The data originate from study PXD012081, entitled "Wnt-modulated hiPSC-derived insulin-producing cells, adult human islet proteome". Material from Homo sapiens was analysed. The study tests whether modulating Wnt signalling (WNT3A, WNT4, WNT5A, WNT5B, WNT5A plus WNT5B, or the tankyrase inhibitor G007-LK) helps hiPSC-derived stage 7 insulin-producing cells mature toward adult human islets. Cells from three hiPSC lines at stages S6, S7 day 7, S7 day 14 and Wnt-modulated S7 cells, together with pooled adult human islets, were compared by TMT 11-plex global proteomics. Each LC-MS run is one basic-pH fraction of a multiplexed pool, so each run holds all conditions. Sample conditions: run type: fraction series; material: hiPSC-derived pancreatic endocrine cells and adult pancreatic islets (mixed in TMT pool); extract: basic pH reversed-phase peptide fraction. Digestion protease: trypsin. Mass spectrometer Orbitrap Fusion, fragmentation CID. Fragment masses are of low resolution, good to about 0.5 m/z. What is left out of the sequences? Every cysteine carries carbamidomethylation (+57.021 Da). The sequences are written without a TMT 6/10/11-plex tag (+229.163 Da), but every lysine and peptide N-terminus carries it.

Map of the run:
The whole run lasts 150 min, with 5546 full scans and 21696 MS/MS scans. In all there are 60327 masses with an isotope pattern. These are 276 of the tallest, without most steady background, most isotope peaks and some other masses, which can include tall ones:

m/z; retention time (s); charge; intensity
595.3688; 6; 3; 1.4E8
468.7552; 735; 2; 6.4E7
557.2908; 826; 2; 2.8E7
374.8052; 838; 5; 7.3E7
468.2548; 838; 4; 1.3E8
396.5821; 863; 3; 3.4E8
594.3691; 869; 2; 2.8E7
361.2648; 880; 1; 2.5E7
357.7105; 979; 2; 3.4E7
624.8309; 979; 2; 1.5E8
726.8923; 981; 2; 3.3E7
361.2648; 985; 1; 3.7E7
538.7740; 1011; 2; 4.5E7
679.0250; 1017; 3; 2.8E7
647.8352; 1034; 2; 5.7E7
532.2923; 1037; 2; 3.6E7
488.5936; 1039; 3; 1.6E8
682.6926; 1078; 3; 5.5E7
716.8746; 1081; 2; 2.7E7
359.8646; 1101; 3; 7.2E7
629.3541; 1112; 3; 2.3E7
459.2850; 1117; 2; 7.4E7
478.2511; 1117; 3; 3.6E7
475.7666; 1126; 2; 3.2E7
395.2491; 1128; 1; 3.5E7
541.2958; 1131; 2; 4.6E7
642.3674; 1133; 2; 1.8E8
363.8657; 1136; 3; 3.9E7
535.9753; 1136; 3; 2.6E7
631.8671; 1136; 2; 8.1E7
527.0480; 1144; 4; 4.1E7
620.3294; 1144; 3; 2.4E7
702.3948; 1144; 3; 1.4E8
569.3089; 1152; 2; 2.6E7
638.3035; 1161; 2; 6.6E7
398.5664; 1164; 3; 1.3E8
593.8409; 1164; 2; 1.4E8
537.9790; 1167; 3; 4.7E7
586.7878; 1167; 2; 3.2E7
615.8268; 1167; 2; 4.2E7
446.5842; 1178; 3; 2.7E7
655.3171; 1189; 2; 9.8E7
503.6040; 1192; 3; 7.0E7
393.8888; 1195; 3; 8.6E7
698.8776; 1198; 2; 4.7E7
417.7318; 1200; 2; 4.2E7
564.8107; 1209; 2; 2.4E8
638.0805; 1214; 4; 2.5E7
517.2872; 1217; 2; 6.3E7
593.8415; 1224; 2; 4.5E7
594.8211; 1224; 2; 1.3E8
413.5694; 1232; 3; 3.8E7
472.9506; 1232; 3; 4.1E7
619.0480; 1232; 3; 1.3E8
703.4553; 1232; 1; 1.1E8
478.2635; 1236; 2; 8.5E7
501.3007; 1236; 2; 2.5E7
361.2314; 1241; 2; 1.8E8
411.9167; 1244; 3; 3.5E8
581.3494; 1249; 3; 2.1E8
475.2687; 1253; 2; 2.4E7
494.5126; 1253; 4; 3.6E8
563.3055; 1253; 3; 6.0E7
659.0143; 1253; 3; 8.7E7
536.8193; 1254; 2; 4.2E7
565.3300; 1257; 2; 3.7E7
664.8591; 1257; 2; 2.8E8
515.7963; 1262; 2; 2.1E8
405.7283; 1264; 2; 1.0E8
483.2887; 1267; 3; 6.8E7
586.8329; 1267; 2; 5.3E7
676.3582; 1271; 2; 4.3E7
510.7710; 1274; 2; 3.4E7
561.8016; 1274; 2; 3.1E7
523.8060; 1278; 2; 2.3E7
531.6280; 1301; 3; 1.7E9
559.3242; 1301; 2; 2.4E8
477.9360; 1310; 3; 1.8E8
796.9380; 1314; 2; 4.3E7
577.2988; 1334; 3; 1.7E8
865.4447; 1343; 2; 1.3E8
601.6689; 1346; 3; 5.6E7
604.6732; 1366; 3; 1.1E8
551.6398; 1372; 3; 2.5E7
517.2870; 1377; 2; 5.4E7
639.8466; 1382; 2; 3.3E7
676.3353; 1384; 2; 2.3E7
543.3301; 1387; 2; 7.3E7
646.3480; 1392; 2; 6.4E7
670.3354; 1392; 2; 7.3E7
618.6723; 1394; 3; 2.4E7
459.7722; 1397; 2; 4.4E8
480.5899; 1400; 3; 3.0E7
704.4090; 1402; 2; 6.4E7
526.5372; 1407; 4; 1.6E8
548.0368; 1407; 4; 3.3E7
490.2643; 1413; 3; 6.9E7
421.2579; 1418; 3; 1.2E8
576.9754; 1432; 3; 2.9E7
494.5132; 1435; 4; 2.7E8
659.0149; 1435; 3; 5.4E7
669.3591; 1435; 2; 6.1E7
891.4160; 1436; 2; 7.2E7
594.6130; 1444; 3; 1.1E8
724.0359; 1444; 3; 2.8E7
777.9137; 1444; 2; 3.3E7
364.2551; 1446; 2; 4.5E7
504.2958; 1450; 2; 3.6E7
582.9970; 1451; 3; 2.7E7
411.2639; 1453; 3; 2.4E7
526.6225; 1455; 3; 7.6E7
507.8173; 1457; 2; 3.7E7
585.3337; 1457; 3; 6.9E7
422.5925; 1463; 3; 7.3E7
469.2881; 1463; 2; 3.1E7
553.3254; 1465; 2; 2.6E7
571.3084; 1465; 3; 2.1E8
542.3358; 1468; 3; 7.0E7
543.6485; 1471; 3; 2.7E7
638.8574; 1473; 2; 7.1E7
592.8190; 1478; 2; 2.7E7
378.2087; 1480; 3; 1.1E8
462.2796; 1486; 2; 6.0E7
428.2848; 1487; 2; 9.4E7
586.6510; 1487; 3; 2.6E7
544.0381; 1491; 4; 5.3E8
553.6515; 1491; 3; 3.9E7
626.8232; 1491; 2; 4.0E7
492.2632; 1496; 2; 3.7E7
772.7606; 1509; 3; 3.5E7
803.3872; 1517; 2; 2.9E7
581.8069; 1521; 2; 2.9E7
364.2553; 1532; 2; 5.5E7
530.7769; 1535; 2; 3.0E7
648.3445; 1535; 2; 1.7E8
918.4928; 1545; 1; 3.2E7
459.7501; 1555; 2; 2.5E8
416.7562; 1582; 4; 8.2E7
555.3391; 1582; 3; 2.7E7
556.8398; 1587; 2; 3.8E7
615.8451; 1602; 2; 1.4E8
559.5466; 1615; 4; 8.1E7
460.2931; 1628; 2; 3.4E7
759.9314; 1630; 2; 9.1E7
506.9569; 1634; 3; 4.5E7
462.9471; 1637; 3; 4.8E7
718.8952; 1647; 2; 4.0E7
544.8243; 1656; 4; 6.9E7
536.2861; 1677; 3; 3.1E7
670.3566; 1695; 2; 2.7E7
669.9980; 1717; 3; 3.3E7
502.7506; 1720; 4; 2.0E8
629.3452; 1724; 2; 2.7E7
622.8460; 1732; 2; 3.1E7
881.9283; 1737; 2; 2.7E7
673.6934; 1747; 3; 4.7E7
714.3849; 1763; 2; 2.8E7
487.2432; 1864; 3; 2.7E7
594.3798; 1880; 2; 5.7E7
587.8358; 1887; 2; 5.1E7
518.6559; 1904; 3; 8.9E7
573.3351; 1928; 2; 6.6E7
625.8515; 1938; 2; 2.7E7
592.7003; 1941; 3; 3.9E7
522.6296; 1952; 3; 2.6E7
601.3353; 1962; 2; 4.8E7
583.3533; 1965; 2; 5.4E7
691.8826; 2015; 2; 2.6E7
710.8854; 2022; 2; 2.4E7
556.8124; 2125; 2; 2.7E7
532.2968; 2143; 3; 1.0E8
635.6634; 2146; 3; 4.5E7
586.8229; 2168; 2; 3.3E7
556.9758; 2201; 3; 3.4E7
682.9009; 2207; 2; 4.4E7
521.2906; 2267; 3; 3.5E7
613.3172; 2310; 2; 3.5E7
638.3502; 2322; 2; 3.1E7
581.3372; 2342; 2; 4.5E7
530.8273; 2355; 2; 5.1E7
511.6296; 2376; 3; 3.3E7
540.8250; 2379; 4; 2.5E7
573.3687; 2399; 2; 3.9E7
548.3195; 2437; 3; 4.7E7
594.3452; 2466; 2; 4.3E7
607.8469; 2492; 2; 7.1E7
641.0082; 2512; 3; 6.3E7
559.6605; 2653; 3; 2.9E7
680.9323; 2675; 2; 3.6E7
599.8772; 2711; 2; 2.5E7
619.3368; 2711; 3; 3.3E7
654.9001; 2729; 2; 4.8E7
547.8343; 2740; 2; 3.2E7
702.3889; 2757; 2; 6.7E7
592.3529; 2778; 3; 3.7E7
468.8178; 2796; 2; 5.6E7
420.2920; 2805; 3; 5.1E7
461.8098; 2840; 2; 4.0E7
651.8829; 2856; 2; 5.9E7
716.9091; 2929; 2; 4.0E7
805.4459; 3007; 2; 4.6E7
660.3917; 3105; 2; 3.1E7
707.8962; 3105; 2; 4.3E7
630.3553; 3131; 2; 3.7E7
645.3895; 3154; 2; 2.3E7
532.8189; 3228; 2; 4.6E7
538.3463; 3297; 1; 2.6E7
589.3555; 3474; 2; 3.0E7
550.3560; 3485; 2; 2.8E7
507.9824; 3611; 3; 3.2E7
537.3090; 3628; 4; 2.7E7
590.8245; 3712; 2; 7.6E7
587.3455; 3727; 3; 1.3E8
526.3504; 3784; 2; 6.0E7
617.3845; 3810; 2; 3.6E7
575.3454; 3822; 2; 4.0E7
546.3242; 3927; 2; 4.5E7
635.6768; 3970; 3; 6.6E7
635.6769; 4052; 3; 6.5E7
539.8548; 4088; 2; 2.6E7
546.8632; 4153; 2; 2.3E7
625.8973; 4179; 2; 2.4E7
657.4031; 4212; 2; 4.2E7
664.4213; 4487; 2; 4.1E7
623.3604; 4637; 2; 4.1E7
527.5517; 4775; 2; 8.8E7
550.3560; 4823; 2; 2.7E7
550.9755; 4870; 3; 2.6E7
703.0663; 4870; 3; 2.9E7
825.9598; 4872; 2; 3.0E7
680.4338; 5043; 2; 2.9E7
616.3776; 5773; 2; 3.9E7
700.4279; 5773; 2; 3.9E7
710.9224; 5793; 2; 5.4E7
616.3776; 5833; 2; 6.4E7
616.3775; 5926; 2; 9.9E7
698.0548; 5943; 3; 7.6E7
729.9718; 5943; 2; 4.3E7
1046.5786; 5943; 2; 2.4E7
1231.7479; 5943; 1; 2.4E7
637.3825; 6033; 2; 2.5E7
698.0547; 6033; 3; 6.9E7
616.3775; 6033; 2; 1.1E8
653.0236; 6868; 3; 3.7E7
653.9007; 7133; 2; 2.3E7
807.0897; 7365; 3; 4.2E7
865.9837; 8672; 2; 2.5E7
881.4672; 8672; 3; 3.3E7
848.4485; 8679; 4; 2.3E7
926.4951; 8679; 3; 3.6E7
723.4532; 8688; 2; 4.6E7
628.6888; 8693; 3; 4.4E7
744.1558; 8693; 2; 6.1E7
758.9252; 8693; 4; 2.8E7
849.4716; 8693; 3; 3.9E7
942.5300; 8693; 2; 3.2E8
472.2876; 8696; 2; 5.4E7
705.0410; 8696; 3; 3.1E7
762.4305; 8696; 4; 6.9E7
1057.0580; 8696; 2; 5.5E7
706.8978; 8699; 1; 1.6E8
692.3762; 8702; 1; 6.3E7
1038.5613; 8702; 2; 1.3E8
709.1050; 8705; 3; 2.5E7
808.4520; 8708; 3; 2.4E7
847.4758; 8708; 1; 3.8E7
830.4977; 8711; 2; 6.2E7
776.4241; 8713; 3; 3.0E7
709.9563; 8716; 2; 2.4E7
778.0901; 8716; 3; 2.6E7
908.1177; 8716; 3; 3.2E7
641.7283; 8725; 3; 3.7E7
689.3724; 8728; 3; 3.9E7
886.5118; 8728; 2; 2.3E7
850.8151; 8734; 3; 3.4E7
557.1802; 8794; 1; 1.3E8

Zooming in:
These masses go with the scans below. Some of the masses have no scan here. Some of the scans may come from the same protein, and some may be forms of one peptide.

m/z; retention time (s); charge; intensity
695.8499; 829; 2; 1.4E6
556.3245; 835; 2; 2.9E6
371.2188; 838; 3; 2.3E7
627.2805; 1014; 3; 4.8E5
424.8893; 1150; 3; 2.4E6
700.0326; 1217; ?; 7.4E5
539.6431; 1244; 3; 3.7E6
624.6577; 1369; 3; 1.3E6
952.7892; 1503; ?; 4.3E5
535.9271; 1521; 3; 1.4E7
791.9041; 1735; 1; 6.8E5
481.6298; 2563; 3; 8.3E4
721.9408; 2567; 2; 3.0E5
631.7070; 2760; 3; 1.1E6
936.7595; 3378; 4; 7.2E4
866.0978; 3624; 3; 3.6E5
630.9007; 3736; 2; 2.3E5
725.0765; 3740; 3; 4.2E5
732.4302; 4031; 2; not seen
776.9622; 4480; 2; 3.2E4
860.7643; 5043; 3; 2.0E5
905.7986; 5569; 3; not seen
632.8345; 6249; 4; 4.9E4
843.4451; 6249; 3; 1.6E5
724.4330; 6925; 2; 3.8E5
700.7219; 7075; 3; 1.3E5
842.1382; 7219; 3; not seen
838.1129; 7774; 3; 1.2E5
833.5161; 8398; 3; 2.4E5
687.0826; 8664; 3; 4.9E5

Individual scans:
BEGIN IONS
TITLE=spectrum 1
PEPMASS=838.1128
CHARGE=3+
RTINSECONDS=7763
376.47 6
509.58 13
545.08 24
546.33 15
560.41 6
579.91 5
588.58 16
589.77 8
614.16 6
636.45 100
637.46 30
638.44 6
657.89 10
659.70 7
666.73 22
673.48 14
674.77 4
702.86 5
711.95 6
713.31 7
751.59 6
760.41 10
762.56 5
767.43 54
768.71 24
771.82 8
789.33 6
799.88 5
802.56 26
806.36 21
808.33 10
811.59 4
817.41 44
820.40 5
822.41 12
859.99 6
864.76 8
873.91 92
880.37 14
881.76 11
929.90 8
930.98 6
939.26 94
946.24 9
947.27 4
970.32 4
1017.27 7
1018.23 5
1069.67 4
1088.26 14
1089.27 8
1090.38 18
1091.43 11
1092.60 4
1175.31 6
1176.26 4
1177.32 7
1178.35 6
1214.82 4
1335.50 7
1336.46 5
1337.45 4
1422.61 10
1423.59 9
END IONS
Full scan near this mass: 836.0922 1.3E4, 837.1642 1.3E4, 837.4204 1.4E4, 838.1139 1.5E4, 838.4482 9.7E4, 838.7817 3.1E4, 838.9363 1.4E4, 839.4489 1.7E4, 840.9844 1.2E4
Hits: {"STAALSGEAASCSPIIMPYK": 0.99}
Fragment ions: 636.45 [y3], 767.43 [y4], 880.37 [y5], 560.41 [b4], 673.48 [b5], 817.41 [b7], 946.24 [b8], 545.08 [b10++], 588.58 [b11++], 1335.50 [b12], 1422.61 [b13], 711.95 [b13++], 873.91 [b16++], 939.26 [b17++], 702.86 [b13-H2O++], 929.90 [b17-H2O++], 760.41 [b6 or b14++], 1090.38 [y7 or y19-NH3++], 637.46 [y3 isotope], 947.27 [b8 isotope], 1336.46 [b12 isotope], 1423.59 [b13 isotope]

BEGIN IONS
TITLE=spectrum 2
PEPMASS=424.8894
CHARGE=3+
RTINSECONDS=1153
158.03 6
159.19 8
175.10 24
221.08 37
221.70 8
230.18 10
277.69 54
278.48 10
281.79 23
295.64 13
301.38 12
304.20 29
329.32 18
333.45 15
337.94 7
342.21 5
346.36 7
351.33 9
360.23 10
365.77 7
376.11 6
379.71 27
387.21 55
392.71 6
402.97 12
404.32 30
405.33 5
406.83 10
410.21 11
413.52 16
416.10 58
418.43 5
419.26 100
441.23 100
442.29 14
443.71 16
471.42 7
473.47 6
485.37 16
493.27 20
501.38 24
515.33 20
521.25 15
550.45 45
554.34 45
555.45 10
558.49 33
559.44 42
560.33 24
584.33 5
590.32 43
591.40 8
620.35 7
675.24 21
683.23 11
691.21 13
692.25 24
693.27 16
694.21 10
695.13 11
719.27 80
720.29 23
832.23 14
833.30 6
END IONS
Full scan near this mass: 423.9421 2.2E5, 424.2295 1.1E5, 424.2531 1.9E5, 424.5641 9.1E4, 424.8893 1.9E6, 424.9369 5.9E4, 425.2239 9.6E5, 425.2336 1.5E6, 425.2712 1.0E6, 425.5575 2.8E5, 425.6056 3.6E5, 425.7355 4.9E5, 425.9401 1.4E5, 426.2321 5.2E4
Hits: {"SSWEIHER": 0.99}
Fragment ions: 175.10 [y1], 304.20 [y2], 441.23 [y3], 221.08 [y3++], 554.34 [y4], 277.69 [y4++], 683.23 [y5], 342.21 [y5++], 404.32 [b2], 590.32 [b3], 719.27 [b4], 360.23 [b4++], 485.37 [b6++], 158.03 [y1-NH3], 351.33 [b4-H2O++], 419.26 [p-H2O+++], 159.19 [immonium W], 405.33 [b2 isotope], 442.29 [y3 isotope], 555.45 [y4 isotope], 591.40 [b3 isotope], 720.29 [b4 isotope]

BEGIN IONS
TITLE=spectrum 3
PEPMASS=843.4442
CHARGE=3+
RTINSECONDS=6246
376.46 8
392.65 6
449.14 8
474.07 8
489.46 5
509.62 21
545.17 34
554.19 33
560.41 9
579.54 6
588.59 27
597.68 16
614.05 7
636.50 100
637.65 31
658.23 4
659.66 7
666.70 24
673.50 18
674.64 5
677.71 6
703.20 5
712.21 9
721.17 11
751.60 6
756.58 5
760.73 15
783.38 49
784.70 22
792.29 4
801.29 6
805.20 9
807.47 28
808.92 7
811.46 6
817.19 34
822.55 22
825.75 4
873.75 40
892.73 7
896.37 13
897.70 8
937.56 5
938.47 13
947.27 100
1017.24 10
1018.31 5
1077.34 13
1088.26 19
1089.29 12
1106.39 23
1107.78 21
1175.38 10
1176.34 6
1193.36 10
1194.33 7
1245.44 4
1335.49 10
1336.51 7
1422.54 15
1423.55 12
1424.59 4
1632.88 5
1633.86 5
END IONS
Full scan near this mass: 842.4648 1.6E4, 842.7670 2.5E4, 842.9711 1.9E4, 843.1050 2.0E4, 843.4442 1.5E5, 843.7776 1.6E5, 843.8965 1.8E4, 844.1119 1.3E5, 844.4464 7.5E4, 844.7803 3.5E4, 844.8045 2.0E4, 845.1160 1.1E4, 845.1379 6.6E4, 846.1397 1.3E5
Against scan 1, this peptide measures about 15.99 Da heavier. Shared peaks include scan 1's b4, b5, b10++, b11++, b12, b13, b16++ and y3. Shifted by that mass, divided by the ion's charge: that scan's b17++ to 947.27, y4 to 783.38, y5 to 896.37.
Hits: {"STAALSGEAASCSPIIM[Oxidation]PYK": 0.99}
Fragment ions: 636.50 [y3], 783.38 [y4], 896.37 [y5], 554.19 [y7++], 1193.36 [y8], 597.68 [y8++], 721.17 [y10++], 756.58 [y11++], 560.41 [b4], 673.50 [b5], 1017.24 [b9], 1088.26 [b10], 545.17 [b10++], 1175.38 [b11], 588.59 [b11++], 1335.49 [b12], 1422.54 [b13], 760.73 [b14++], 1632.88 [b15], 873.75 [b16++], 947.27 [b17++], 1077.34 [b19++], 817.19 [b15++ or b7], 1106.39 [y7 or y19++], 637.65 [y3 isotope], 674.64 [b5 isotope], 1018.31 [b9 isotope], 1089.29 [b10 isotope], 1176.34 [b11 isotope], 1194.33 [y8 isotope], 1423.55 [b13 isotope], 1633.86 [b15 isotope]

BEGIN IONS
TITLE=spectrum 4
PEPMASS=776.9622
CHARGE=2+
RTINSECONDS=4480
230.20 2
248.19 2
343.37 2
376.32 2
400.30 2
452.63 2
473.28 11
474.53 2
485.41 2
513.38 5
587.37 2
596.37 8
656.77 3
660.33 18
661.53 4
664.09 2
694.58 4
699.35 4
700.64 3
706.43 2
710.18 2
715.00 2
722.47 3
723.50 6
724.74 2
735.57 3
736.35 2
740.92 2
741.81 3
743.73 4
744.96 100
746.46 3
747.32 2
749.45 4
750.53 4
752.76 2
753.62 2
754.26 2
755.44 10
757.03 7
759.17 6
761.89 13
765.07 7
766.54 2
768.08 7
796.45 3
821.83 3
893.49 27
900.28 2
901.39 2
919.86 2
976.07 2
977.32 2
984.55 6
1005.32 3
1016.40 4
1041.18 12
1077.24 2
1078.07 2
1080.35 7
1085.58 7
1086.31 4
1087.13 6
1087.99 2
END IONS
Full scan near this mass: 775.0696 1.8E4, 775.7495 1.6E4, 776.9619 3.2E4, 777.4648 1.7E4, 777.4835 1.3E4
Hits: {"LGLM[Oxidation]PPPEPK": 0.99}
Fragment ions: 376.32 [y1], 473.28 [y2], 699.35 [y4], 796.45 [y5], 893.49 [y6], 513.38 [b3], 660.33 [b4], 768.08 [p-H2O++]

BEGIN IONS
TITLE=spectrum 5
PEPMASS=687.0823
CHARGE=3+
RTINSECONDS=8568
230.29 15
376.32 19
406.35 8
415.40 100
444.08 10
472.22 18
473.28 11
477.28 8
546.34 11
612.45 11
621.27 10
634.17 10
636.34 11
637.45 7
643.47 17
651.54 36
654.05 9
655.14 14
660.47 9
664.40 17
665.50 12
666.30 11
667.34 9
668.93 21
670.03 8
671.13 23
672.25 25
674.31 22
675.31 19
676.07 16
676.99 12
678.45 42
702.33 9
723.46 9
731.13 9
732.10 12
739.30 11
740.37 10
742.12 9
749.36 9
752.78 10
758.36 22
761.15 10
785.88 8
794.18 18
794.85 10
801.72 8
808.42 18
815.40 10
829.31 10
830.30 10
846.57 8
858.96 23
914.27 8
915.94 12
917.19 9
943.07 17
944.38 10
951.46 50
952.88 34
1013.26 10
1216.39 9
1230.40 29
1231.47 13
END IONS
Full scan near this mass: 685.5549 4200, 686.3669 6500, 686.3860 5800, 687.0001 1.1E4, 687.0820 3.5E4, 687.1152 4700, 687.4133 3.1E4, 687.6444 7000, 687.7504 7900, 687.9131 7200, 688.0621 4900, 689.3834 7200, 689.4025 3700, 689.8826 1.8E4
Hits: {"LTLNSPIFDKPLSR": 0.99}
Fragment ions: 472.22 [y4], 829.31 [y5], 415.40 [y5++], 944.38 [y6], 546.34 [y7++], 651.54 [y9++], 808.42 [y12++], 858.96 [y13++], 444.08 [b2], 671.13 [b4], 758.36 [b5], 1230.40 [b9], 794.18 [b10++], 943.07 [b13++], 1231.47 [b9 isotope]

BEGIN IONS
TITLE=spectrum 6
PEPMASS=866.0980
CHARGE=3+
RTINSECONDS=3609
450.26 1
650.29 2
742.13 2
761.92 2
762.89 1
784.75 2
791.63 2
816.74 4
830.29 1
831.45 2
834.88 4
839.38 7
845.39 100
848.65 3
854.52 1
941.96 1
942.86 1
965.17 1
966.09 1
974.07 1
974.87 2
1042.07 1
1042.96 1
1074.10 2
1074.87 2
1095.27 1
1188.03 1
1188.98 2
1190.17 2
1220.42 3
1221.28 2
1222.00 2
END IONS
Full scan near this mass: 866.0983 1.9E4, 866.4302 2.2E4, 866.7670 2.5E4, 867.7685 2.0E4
Hits: {"EM[Oxidation]KPPTSQEEWEAEFQR": 0.60, "none of these": 0.40}
Fragment ions: 816.74 [b10++], 845.39 [b3-H2O]

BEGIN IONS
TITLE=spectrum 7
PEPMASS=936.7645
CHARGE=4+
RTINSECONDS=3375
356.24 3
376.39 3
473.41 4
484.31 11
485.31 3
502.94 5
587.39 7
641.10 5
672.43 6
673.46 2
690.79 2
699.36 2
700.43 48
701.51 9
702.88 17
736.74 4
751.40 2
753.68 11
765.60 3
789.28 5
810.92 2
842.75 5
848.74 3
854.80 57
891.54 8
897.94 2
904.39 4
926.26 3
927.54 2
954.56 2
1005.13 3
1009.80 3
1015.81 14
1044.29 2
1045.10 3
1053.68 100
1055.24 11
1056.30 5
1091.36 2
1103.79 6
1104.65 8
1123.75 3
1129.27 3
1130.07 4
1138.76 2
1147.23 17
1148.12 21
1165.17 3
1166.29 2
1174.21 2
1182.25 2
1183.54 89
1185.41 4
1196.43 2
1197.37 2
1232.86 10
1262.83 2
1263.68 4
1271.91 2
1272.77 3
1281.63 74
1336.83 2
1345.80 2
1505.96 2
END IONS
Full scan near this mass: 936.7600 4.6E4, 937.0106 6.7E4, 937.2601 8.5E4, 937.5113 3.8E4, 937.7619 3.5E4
Hits: {"AGDNIPEEQPVASTPTTVSDGENKKDK": 0.90}
Fragment ions: 376.39 [y1], 1505.96 [y7], 753.68 [y7++], 1005.13 [y12++], 702.88 [y13+++], 1148.12 [y15++], 765.60 [y15+++], 789.28 [y16+++], 1232.86 [y17++], 1281.63 [y18++], 1015.81 [y22+++], 587.39 [b4], 700.43 [b5], 1055.24 [b8], 1138.76 [y15-H2O++], 1174.21 [y16-H2O++], 1263.68 [b10-NH3], 672.43 [a5], 854.80 [y18+++ or y9++], 891.54 [y19-H2O+++ or y19-NH3+++], 1053.68 [y13++ or b19-H2O++], 1183.54 [b9 or y16++], 701.51 [b5 isotope], 1056.30 [b8 isotope]

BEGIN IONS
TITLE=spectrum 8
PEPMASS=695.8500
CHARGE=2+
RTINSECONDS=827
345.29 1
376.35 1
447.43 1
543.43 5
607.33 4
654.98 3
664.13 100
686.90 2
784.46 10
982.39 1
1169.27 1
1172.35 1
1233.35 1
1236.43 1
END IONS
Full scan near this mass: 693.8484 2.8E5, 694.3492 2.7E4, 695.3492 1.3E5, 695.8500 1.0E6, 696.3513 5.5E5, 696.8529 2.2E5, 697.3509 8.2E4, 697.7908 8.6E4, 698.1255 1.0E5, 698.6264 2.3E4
Hits: {"DM[Oxidation]DSSYAK": 0.90}
Fragment ions: 376.35 [y1], 447.43 [y2], 784.46 [y5], 345.29 [b1], 607.33 [b3], 686.90 [p-H2O++]

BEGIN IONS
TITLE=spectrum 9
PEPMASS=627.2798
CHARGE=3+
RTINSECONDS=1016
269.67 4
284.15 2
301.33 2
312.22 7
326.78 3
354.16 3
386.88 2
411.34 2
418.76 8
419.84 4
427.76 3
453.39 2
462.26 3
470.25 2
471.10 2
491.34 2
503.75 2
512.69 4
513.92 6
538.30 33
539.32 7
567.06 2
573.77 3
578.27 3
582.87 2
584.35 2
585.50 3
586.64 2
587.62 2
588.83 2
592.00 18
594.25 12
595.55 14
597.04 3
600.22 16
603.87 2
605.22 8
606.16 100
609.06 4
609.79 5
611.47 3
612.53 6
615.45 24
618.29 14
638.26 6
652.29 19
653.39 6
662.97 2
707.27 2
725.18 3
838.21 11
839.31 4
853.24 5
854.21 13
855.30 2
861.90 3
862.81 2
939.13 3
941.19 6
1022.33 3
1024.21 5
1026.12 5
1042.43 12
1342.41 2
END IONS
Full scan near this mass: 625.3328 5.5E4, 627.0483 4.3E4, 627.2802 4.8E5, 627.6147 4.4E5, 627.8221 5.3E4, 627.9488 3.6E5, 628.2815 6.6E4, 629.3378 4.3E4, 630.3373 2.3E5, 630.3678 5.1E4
Hits: {"TCM[Oxidation]SESTWNPEHR": 0.99}
Fragment ions: 312.22 [y2], 538.30 [y4], 269.67 [y4++], 652.29 [y5], 326.78 [y5++], 838.21 [y6], 470.25 [y7++], 513.92 [y8++], 578.27 [y9++], 491.34 [b2], 638.26 [b3], 725.18 [b4], 854.21 [b5], 1042.43 [b7], 1342.41 [b9], 853.24 [b12++], 707.27 [b4-H2O], 606.16 [b8-H2O++], 539.32 [y4 isotope], 653.39 [y5 isotope], 839.31 [y6 isotope], 855.30 [b5 isotope]

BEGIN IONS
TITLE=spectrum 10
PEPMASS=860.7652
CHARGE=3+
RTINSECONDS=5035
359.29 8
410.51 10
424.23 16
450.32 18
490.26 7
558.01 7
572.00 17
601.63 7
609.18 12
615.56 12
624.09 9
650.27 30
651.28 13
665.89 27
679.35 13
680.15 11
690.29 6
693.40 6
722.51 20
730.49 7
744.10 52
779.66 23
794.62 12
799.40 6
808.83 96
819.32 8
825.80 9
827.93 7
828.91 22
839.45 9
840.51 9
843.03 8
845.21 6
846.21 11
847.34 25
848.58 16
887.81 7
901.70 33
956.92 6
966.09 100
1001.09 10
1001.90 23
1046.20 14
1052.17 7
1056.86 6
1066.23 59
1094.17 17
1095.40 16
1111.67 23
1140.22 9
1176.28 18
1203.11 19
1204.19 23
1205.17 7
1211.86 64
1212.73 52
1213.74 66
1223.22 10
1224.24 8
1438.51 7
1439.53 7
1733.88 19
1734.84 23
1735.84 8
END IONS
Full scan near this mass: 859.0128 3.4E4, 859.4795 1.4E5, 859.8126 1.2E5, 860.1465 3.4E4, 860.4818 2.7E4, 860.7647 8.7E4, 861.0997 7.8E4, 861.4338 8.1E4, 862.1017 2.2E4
Hits: {"EMKPPTSQEEWEAEFQR": 0.99}
Fragment ions: 450.32 [y3], 650.27 [y5], 1438.51 [y11], 1733.88 [y14], 1046.20 [y15++], 1111.67 [y16++], 359.29 [b1], 490.26 [b2], 847.34 [b3], 424.23 [b3++], 572.00 [b6++], 615.56 [b7++], 679.35 [b8++], 744.10 [b9++], 808.83 [b10++], 901.70 [b11++], 966.09 [b12++], 1001.90 [b13++], 1066.23 [b14++], 799.40 [b10-H2O++], 956.92 [b12-H2O++], 651.28 [y5 isotope], 1439.53 [y11 isotope], 1734.84 [y14 isotope]

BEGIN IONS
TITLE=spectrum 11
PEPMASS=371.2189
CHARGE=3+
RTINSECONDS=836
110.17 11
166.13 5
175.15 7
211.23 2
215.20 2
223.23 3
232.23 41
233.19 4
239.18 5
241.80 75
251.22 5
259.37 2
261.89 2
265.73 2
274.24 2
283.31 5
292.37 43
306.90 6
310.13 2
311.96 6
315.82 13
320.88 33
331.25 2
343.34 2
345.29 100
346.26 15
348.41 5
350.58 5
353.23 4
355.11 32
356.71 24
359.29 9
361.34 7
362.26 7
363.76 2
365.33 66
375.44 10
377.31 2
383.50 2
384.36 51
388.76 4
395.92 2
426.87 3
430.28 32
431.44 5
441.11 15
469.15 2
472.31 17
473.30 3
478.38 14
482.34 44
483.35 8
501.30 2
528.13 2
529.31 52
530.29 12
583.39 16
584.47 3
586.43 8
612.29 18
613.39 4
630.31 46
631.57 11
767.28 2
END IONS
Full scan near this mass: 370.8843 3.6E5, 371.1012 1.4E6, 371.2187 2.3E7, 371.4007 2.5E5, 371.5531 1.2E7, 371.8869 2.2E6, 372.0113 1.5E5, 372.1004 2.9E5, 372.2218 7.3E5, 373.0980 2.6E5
Hits: {"EAVTHIGR": 0.99}
Fragment ions: 175.15 [y1], 232.23 [y2], 345.29 [y3], 482.34 [y4], 241.80 [y4++], 583.39 [y5], 292.37 [y5++], 377.31 [y7++], 359.29 [b1], 430.28 [b2], 529.31 [b3], 630.31 [b4], 315.82 [b4++], 384.36 [b5++], 441.11 [b6++], 215.20 [y2-NH3], 375.44 [b5-H2O++], 331.25 [a1], 501.30 [a3], 365.33 [p-H2O+++], 110.17 [immonium H], 431.44 [b2 isotope], 483.35 [y4 isotope], 530.29 [b3 isotope], 584.47 [y5 isotope]

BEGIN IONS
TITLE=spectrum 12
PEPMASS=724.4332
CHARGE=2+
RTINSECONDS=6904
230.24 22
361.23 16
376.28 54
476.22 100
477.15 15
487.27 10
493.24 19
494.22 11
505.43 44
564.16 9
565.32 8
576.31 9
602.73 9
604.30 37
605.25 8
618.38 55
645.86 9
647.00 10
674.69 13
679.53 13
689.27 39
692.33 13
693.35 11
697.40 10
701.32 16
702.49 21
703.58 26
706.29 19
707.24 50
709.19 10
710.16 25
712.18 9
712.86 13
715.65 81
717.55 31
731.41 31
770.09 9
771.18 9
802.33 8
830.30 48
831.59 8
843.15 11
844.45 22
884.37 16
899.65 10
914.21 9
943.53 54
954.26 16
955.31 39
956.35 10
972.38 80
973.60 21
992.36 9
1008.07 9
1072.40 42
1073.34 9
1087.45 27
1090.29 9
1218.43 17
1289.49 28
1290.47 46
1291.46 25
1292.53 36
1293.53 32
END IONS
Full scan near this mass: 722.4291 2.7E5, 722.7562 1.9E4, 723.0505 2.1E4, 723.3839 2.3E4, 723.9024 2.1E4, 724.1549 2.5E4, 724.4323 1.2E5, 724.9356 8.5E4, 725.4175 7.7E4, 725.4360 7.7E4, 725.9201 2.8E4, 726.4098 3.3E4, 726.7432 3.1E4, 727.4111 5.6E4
Hits: {"MDQLLLEK": 0.99}
Fragment ions: 376.28 [y1], 505.43 [y2], 618.38 [y3], 731.41 [y4], 844.45 [y5], 972.38 [y6], 1087.45 [y7], 361.23 [b1], 476.22 [b2], 604.30 [b3], 717.55 [b4], 830.30 [b5], 943.53 [b6], 1072.40 [b7], 576.31 [a3], 487.27 [y2-H2O or y6++], 715.65 [p-H2O++], 477.15 [b2 isotope], 605.25 [b3 isotope], 1073.34 [b7 isotope]

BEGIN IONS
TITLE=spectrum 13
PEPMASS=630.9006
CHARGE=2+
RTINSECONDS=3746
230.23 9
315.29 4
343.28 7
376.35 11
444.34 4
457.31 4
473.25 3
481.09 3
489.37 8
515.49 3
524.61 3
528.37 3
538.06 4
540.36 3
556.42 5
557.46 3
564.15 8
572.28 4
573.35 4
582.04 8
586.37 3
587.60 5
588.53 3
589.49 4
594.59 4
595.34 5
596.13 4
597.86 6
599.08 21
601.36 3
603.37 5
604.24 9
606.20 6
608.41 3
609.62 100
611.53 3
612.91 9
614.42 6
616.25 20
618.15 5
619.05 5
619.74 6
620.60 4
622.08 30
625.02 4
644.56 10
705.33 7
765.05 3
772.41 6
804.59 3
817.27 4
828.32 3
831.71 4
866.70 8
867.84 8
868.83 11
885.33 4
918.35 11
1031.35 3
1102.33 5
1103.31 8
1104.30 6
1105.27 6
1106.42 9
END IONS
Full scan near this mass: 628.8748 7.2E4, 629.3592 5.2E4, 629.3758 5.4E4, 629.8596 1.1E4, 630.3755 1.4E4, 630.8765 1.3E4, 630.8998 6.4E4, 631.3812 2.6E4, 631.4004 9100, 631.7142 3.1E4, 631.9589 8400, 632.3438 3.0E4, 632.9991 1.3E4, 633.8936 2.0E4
Hits: {"INVSEIK": 0.95}
Fragment ions: 376.35 [y1], 489.37 [y2], 705.33 [y4], 804.59 [y5], 918.35 [y6], 343.28 [b1], 457.31 [b2], 556.42 [b3], 772.41 [b5], 601.36 [y3-NH3], 315.29 [a1], 528.37 [a3], 622.08 [p-H2O++]

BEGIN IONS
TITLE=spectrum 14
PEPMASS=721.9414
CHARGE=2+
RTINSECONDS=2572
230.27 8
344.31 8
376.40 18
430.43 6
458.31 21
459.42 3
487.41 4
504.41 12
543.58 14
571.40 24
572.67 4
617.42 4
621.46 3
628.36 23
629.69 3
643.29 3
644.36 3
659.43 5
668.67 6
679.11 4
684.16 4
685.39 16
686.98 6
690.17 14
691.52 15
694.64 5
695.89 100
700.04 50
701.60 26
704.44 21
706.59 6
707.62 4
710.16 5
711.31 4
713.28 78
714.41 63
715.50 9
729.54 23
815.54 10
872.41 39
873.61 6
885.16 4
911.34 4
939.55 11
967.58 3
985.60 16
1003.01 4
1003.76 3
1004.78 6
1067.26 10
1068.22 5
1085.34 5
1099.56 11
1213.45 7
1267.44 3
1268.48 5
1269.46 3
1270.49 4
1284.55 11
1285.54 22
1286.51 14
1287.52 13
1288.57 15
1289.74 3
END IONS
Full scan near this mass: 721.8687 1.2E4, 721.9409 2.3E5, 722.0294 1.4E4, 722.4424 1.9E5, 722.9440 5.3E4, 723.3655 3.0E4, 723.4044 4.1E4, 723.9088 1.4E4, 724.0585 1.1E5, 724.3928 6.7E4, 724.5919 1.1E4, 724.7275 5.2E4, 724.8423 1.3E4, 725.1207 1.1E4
Hits: {"NNLGTPLQK": 0.99}
Fragment ions: 376.40 [y1], 504.41 [y2], 617.42 [y3], 815.54 [y5], 872.41 [y6], 985.60 [y7], 1099.56 [y8], 344.31 [b1], 458.31 [b2], 571.40 [b3], 628.36 [b4], 729.54 [b5], 939.55 [b7], 487.41 [y2-NH3], 967.58 [y7-H2O], 430.43 [a2], 543.58 [a3], 713.28 [p-H2O++], 459.42 [b2 isotope]

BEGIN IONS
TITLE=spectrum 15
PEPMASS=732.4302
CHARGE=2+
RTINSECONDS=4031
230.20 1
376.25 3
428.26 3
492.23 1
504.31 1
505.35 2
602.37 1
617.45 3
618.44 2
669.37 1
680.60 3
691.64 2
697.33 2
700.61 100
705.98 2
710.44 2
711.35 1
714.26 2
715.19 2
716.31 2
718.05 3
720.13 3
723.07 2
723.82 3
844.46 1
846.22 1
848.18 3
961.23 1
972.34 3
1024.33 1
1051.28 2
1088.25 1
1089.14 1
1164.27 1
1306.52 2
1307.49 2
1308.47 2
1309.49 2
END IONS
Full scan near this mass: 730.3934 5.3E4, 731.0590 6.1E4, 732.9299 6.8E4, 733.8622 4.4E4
Hits: {"M[Oxidation]DQLLLEK": 0.90}
Fragment ions: 376.25 [y1], 505.35 [y2], 715.19 [b4-H2O]

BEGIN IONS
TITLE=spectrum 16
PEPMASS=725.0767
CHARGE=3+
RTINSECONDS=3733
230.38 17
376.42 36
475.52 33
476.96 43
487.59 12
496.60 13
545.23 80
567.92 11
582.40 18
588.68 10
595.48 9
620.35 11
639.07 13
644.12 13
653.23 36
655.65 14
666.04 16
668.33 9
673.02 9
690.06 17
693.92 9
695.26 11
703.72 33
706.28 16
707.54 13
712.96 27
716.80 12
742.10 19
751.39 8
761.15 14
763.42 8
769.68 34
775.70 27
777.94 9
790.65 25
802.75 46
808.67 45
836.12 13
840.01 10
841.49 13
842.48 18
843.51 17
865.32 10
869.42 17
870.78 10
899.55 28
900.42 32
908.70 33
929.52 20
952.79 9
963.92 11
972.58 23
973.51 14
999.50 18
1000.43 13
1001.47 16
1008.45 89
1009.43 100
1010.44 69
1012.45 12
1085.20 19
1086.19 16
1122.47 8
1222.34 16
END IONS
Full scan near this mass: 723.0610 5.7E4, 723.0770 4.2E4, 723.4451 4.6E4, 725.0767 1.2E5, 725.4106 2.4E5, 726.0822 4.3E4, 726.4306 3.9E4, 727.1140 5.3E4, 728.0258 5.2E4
Hits: {"SSVLKDSEYGCLK": 0.99}
Fragment ions: 376.42 [y1], 706.28 [y4], 869.42 [y5], 836.12 [y10++], 487.59 [b5++], 545.23 [b6++], 588.68 [b7++], 653.23 [b8++], 763.42 [b10++], 899.55 [b12++], 644.12 [b8-H2O++], 475.52 [a3]

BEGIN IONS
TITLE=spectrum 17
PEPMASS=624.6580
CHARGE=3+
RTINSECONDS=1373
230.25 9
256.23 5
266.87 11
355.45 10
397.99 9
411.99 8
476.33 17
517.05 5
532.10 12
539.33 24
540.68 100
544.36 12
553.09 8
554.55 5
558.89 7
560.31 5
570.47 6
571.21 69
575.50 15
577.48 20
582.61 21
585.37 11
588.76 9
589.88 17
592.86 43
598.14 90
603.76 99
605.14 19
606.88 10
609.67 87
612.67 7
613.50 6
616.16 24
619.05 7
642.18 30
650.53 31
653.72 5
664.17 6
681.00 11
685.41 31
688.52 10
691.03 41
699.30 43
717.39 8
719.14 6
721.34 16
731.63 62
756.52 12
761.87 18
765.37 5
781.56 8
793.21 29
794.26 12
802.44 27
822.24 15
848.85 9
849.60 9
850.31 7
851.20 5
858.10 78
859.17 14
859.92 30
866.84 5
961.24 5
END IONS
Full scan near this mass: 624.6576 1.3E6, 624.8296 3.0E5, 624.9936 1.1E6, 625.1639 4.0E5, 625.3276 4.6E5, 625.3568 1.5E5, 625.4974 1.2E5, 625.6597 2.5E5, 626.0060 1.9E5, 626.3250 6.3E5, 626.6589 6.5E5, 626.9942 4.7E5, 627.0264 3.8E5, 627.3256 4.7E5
Hits: {"MDSTEPAYSEKR": 0.90}
Fragment ions: 266.87 [y2++], 540.68 [y7++], 605.14 [y8++], 699.30 [y10++], 756.52 [y11++], 476.33 [b2], 664.17 [b4], 793.21 [b5], 849.60 [b11++], 765.37 [a5], 794.26 [b5 isotope]

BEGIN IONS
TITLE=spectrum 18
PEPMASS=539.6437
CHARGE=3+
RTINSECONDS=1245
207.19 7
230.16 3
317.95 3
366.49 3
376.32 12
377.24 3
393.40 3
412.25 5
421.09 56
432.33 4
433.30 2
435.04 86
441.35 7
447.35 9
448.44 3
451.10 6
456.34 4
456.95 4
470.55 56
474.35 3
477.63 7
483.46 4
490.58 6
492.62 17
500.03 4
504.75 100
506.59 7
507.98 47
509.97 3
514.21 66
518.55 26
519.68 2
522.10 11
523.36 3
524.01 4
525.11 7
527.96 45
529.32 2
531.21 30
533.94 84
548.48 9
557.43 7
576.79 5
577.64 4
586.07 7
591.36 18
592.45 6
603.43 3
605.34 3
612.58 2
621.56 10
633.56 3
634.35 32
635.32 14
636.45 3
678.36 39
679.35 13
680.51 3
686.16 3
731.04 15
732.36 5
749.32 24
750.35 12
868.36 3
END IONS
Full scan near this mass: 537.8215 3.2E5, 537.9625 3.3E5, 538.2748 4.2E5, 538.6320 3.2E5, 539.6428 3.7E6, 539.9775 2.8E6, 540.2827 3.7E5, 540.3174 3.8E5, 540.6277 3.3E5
Hits: {"YLQPHASSGAK": 0.99}
Fragment ions: 376.32 [y1], 447.35 [y2], 591.36 [y4], 678.36 [y5], 749.32 [y6], 492.62 [y8++], 634.35 [b3], 435.04 [b5++], 470.55 [b6++], 514.21 [b7++], 557.43 [b8++], 621.56 [b10++], 548.48 [b8-H2O++], 533.94 [p-H2O+++], 377.24 [y1 isotope], 448.44 [y2 isotope], 592.45 [y4 isotope], 635.32 [b3 isotope], 679.35 [y5 isotope], 750.35 [y6 isotope]

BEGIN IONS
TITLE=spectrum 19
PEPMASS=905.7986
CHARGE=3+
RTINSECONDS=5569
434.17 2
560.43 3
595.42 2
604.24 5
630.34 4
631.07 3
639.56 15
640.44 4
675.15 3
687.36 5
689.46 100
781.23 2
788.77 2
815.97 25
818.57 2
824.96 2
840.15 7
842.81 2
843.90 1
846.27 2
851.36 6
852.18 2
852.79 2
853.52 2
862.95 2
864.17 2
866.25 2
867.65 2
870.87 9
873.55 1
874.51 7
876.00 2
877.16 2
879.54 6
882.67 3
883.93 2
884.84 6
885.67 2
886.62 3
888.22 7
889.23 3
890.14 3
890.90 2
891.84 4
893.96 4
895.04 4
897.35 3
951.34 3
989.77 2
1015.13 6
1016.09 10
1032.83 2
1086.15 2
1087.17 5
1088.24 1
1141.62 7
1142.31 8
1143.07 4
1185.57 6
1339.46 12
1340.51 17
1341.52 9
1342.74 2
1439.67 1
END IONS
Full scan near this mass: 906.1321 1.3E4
Hits: {"RIADYEAASAVPGVAAEQPGVSPSGS": 0.90}
Fragment ions: 687.36 [y8], 1185.57 [y13], 1339.46 [y15], 1016.09 [y22++], 560.43 [b8++], 639.56 [b10++], 886.62 [b16++], 1015.13 [b18++], 1141.62 [b21++]

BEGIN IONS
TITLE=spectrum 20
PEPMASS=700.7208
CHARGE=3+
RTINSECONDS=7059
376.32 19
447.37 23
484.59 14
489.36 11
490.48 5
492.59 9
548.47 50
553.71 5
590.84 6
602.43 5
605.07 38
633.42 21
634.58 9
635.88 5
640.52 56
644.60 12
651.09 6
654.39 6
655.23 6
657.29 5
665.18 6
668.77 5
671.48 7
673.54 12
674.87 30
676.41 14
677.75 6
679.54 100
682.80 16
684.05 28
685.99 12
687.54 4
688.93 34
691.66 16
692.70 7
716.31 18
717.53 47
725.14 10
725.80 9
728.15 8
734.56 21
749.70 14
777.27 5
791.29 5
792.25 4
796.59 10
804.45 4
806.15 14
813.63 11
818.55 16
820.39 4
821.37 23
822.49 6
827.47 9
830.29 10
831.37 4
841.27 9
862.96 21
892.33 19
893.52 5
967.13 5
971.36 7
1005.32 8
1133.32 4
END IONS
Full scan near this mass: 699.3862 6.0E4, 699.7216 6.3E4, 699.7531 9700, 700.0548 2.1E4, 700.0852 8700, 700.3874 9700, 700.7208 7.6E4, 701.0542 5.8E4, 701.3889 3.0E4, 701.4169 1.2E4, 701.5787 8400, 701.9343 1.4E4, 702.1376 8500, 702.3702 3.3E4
Hits: {"SGEVDLHQLASTWAK": 0.99}
Fragment ions: 376.32 [y1], 447.37 [y2], 633.42 [y3], 821.37 [y5], 635.88 [y9++], 602.43 [b4], 717.53 [b5], 830.29 [b6], 484.59 [b7++], 548.47 [b8++], 605.07 [b9++], 640.52 [b10++], 684.05 [b11++], 827.47 [b13++], 862.96 [b14++], 804.45 [y5-NH3], 674.87 [b11-H2O++], 818.55 [b13-H2O++], 734.56 [y4 or b12++], 892.33 [y6 or y14++], 634.58 [y3 isotope], 822.49 [y5 isotope], 831.37 [b6 isotope]

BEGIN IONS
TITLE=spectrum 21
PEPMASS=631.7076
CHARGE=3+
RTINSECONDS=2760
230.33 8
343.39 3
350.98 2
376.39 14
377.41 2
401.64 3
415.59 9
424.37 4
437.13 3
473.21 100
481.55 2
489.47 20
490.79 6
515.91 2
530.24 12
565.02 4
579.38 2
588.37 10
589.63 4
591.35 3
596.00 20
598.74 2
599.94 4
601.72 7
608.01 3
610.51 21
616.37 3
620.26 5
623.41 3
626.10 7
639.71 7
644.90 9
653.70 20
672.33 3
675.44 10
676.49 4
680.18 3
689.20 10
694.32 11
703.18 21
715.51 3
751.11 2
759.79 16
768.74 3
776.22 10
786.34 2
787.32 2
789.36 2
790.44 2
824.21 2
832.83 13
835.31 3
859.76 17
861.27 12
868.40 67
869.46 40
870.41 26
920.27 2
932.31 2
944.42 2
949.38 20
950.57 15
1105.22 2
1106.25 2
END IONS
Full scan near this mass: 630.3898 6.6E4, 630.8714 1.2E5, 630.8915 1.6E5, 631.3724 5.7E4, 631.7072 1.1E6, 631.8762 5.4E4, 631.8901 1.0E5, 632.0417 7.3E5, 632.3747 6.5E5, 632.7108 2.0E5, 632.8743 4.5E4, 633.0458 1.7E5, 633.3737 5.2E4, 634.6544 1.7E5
Hits: {"LKEDNCSVLK": 0.99}
Fragment ions: 376.39 [y1], 489.47 [y2], 588.37 [y3], 675.44 [y4], 835.31 [y5], 949.38 [y6], 776.22 [y9++], 343.39 [b1], 350.98 [b2++], 415.59 [b3++], 944.42 [b4], 473.21 [b4++], 530.24 [b5++], 653.70 [b7++], 703.18 [b8++], 759.79 [b9++], 694.32 [b8-NH3++ or b8-H2O++], 377.41 [y1 isotope], 676.49 [y4 isotope], 950.57 [y6 isotope]

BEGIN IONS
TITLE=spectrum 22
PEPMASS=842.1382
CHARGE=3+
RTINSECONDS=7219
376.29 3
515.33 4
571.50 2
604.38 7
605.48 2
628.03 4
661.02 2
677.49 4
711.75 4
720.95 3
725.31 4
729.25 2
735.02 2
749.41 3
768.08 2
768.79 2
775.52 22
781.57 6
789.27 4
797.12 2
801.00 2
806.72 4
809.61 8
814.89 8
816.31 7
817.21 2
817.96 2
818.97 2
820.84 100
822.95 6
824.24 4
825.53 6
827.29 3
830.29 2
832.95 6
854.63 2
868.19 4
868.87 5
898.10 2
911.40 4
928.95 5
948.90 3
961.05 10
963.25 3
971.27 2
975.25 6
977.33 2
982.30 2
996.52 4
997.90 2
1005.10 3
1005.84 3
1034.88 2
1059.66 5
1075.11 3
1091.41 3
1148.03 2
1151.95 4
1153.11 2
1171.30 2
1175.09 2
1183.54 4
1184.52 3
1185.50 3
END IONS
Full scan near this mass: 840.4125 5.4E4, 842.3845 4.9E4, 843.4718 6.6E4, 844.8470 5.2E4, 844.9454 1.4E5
Hits: {"ILM[Oxidation]ADADGATKFPDVEK": 0.99}
Fragment ions: 376.29 [y1], 604.38 [y3], 816.31 [y5], 963.25 [y6], 775.52 [y10++], 832.95 [y11++], 1091.41 [y16++], 789.27 [b5], 975.25 [b7], 961.05 [b14++], 1075.11 [b16++], 605.48 [y3 isotope], 817.21 [y5 isotope]

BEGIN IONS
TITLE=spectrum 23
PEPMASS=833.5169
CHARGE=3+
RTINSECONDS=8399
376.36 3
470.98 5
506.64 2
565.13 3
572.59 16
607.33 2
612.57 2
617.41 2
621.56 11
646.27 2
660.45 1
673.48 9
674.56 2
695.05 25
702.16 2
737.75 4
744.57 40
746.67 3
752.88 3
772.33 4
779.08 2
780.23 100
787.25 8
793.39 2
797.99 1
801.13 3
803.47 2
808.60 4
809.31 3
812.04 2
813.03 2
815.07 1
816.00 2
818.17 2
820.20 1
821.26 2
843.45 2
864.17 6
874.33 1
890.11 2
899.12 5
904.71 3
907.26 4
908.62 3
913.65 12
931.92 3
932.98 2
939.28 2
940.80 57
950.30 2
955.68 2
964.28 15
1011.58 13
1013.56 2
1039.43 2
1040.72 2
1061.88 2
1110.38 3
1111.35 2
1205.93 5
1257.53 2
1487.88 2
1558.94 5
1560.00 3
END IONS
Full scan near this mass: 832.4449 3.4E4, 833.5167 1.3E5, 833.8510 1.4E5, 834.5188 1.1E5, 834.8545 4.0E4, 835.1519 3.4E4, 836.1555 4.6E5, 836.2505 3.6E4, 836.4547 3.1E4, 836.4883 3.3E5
Hits: {"KGSPVNSLFVAPAVTPVK": 0.99}
Fragment ions: 376.36 [y1], 572.59 [y3], 673.48 [y4], 940.80 [y7], 470.98 [y7++], 1011.58 [y8], 565.13 [b7++], 621.56 [b8++], 695.05 [b9++], 1487.88 [b10], 744.57 [b10++], 1558.94 [b11], 780.23 [b11++], 864.17 [b13++], 913.65 [b14++], 964.28 [b15++], 904.71 [b14-H2O++], 674.56 [y4 isotope], 1560.00 [b11 isotope]

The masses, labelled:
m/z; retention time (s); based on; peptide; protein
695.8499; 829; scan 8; DM[Oxidation]DSSYAK; ATXN2
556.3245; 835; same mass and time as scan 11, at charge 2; EAVTHIGR; EIF4E
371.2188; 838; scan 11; EAVTHIGR; EIF4E
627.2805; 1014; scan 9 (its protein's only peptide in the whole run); TCM[Oxidation]SESTWNPEHR; DENND4C (rests on one peptide)
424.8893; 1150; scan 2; SSWEIHER; GOLGB1
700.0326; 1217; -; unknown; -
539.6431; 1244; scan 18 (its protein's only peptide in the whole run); YLQPHASSGAK; WDR48 (rests on one peptide)
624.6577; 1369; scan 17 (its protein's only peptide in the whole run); MDSTEPAYSEKR; EEF1A2 (rests on one peptide)
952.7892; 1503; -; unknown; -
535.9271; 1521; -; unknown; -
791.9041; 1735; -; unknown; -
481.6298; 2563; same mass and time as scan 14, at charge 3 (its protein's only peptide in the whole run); NNLGTPLQK; GPATCH8 (rests on one peptide)
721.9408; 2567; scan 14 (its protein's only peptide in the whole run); NNLGTPLQK; GPATCH8 (rests on one peptide)
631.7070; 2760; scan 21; LKEDNCSVLK; GOLGB1
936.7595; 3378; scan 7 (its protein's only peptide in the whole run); AGDNIPEEQPVASTPTTVSDGENKKDK; TMX2 (rests on one peptide)
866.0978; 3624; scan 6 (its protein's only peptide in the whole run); EM[Oxidation]KPPTSQEEWEAEFQR (uncertain); COX15, if the peptide is right (rests on one peptide)
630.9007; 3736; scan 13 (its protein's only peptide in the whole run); INVSEIK; DDX31 (rests on one peptide)
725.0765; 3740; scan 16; SSVLKDSEYGCLK; DICER1
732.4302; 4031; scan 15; M[Oxidation]DQLLLEK; GOLGB1
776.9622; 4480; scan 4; LGLM[Oxidation]PPPEPK; PRPF3
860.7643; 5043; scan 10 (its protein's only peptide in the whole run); EMKPPTSQEEWEAEFQR; COX15 (rests on one peptide)
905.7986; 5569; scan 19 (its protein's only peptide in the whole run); RIADYEAASAVPGVAAEQPGVSPSGS; TIMM10B (rests on one peptide)
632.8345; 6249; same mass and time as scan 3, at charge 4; STAALSGEAASCSPIIM[Oxidation]PYK; MAP7
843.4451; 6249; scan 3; STAALSGEAASCSPIIM[Oxidation]PYK; MAP7
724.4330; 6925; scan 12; MDQLLLEK; GOLGB1
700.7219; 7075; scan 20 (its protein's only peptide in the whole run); SGEVDLHQLASTWAK; FERRY3 (rests on one peptide)
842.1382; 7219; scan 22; ILM[Oxidation]ADADGATKFPDVEK; ALG5
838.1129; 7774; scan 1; STAALSGEAASCSPIIMPYK; MAP7
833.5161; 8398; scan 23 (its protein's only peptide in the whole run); KGSPVNSLFVAPAVTPVK; SMPDL3A (rests on one peptide)
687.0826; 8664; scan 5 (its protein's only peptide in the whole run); LTLNSPIFDKPLSR; CDK16 (rests on one peptide)

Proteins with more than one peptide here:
- Scans 2, 12, 15 and 21: 3 peptides of Golgin subfamily B member 1 (GOLGB1, Q14789). These scans cover residues 878-885, 2228-2237 and 2957-2964 of its 3259 residues.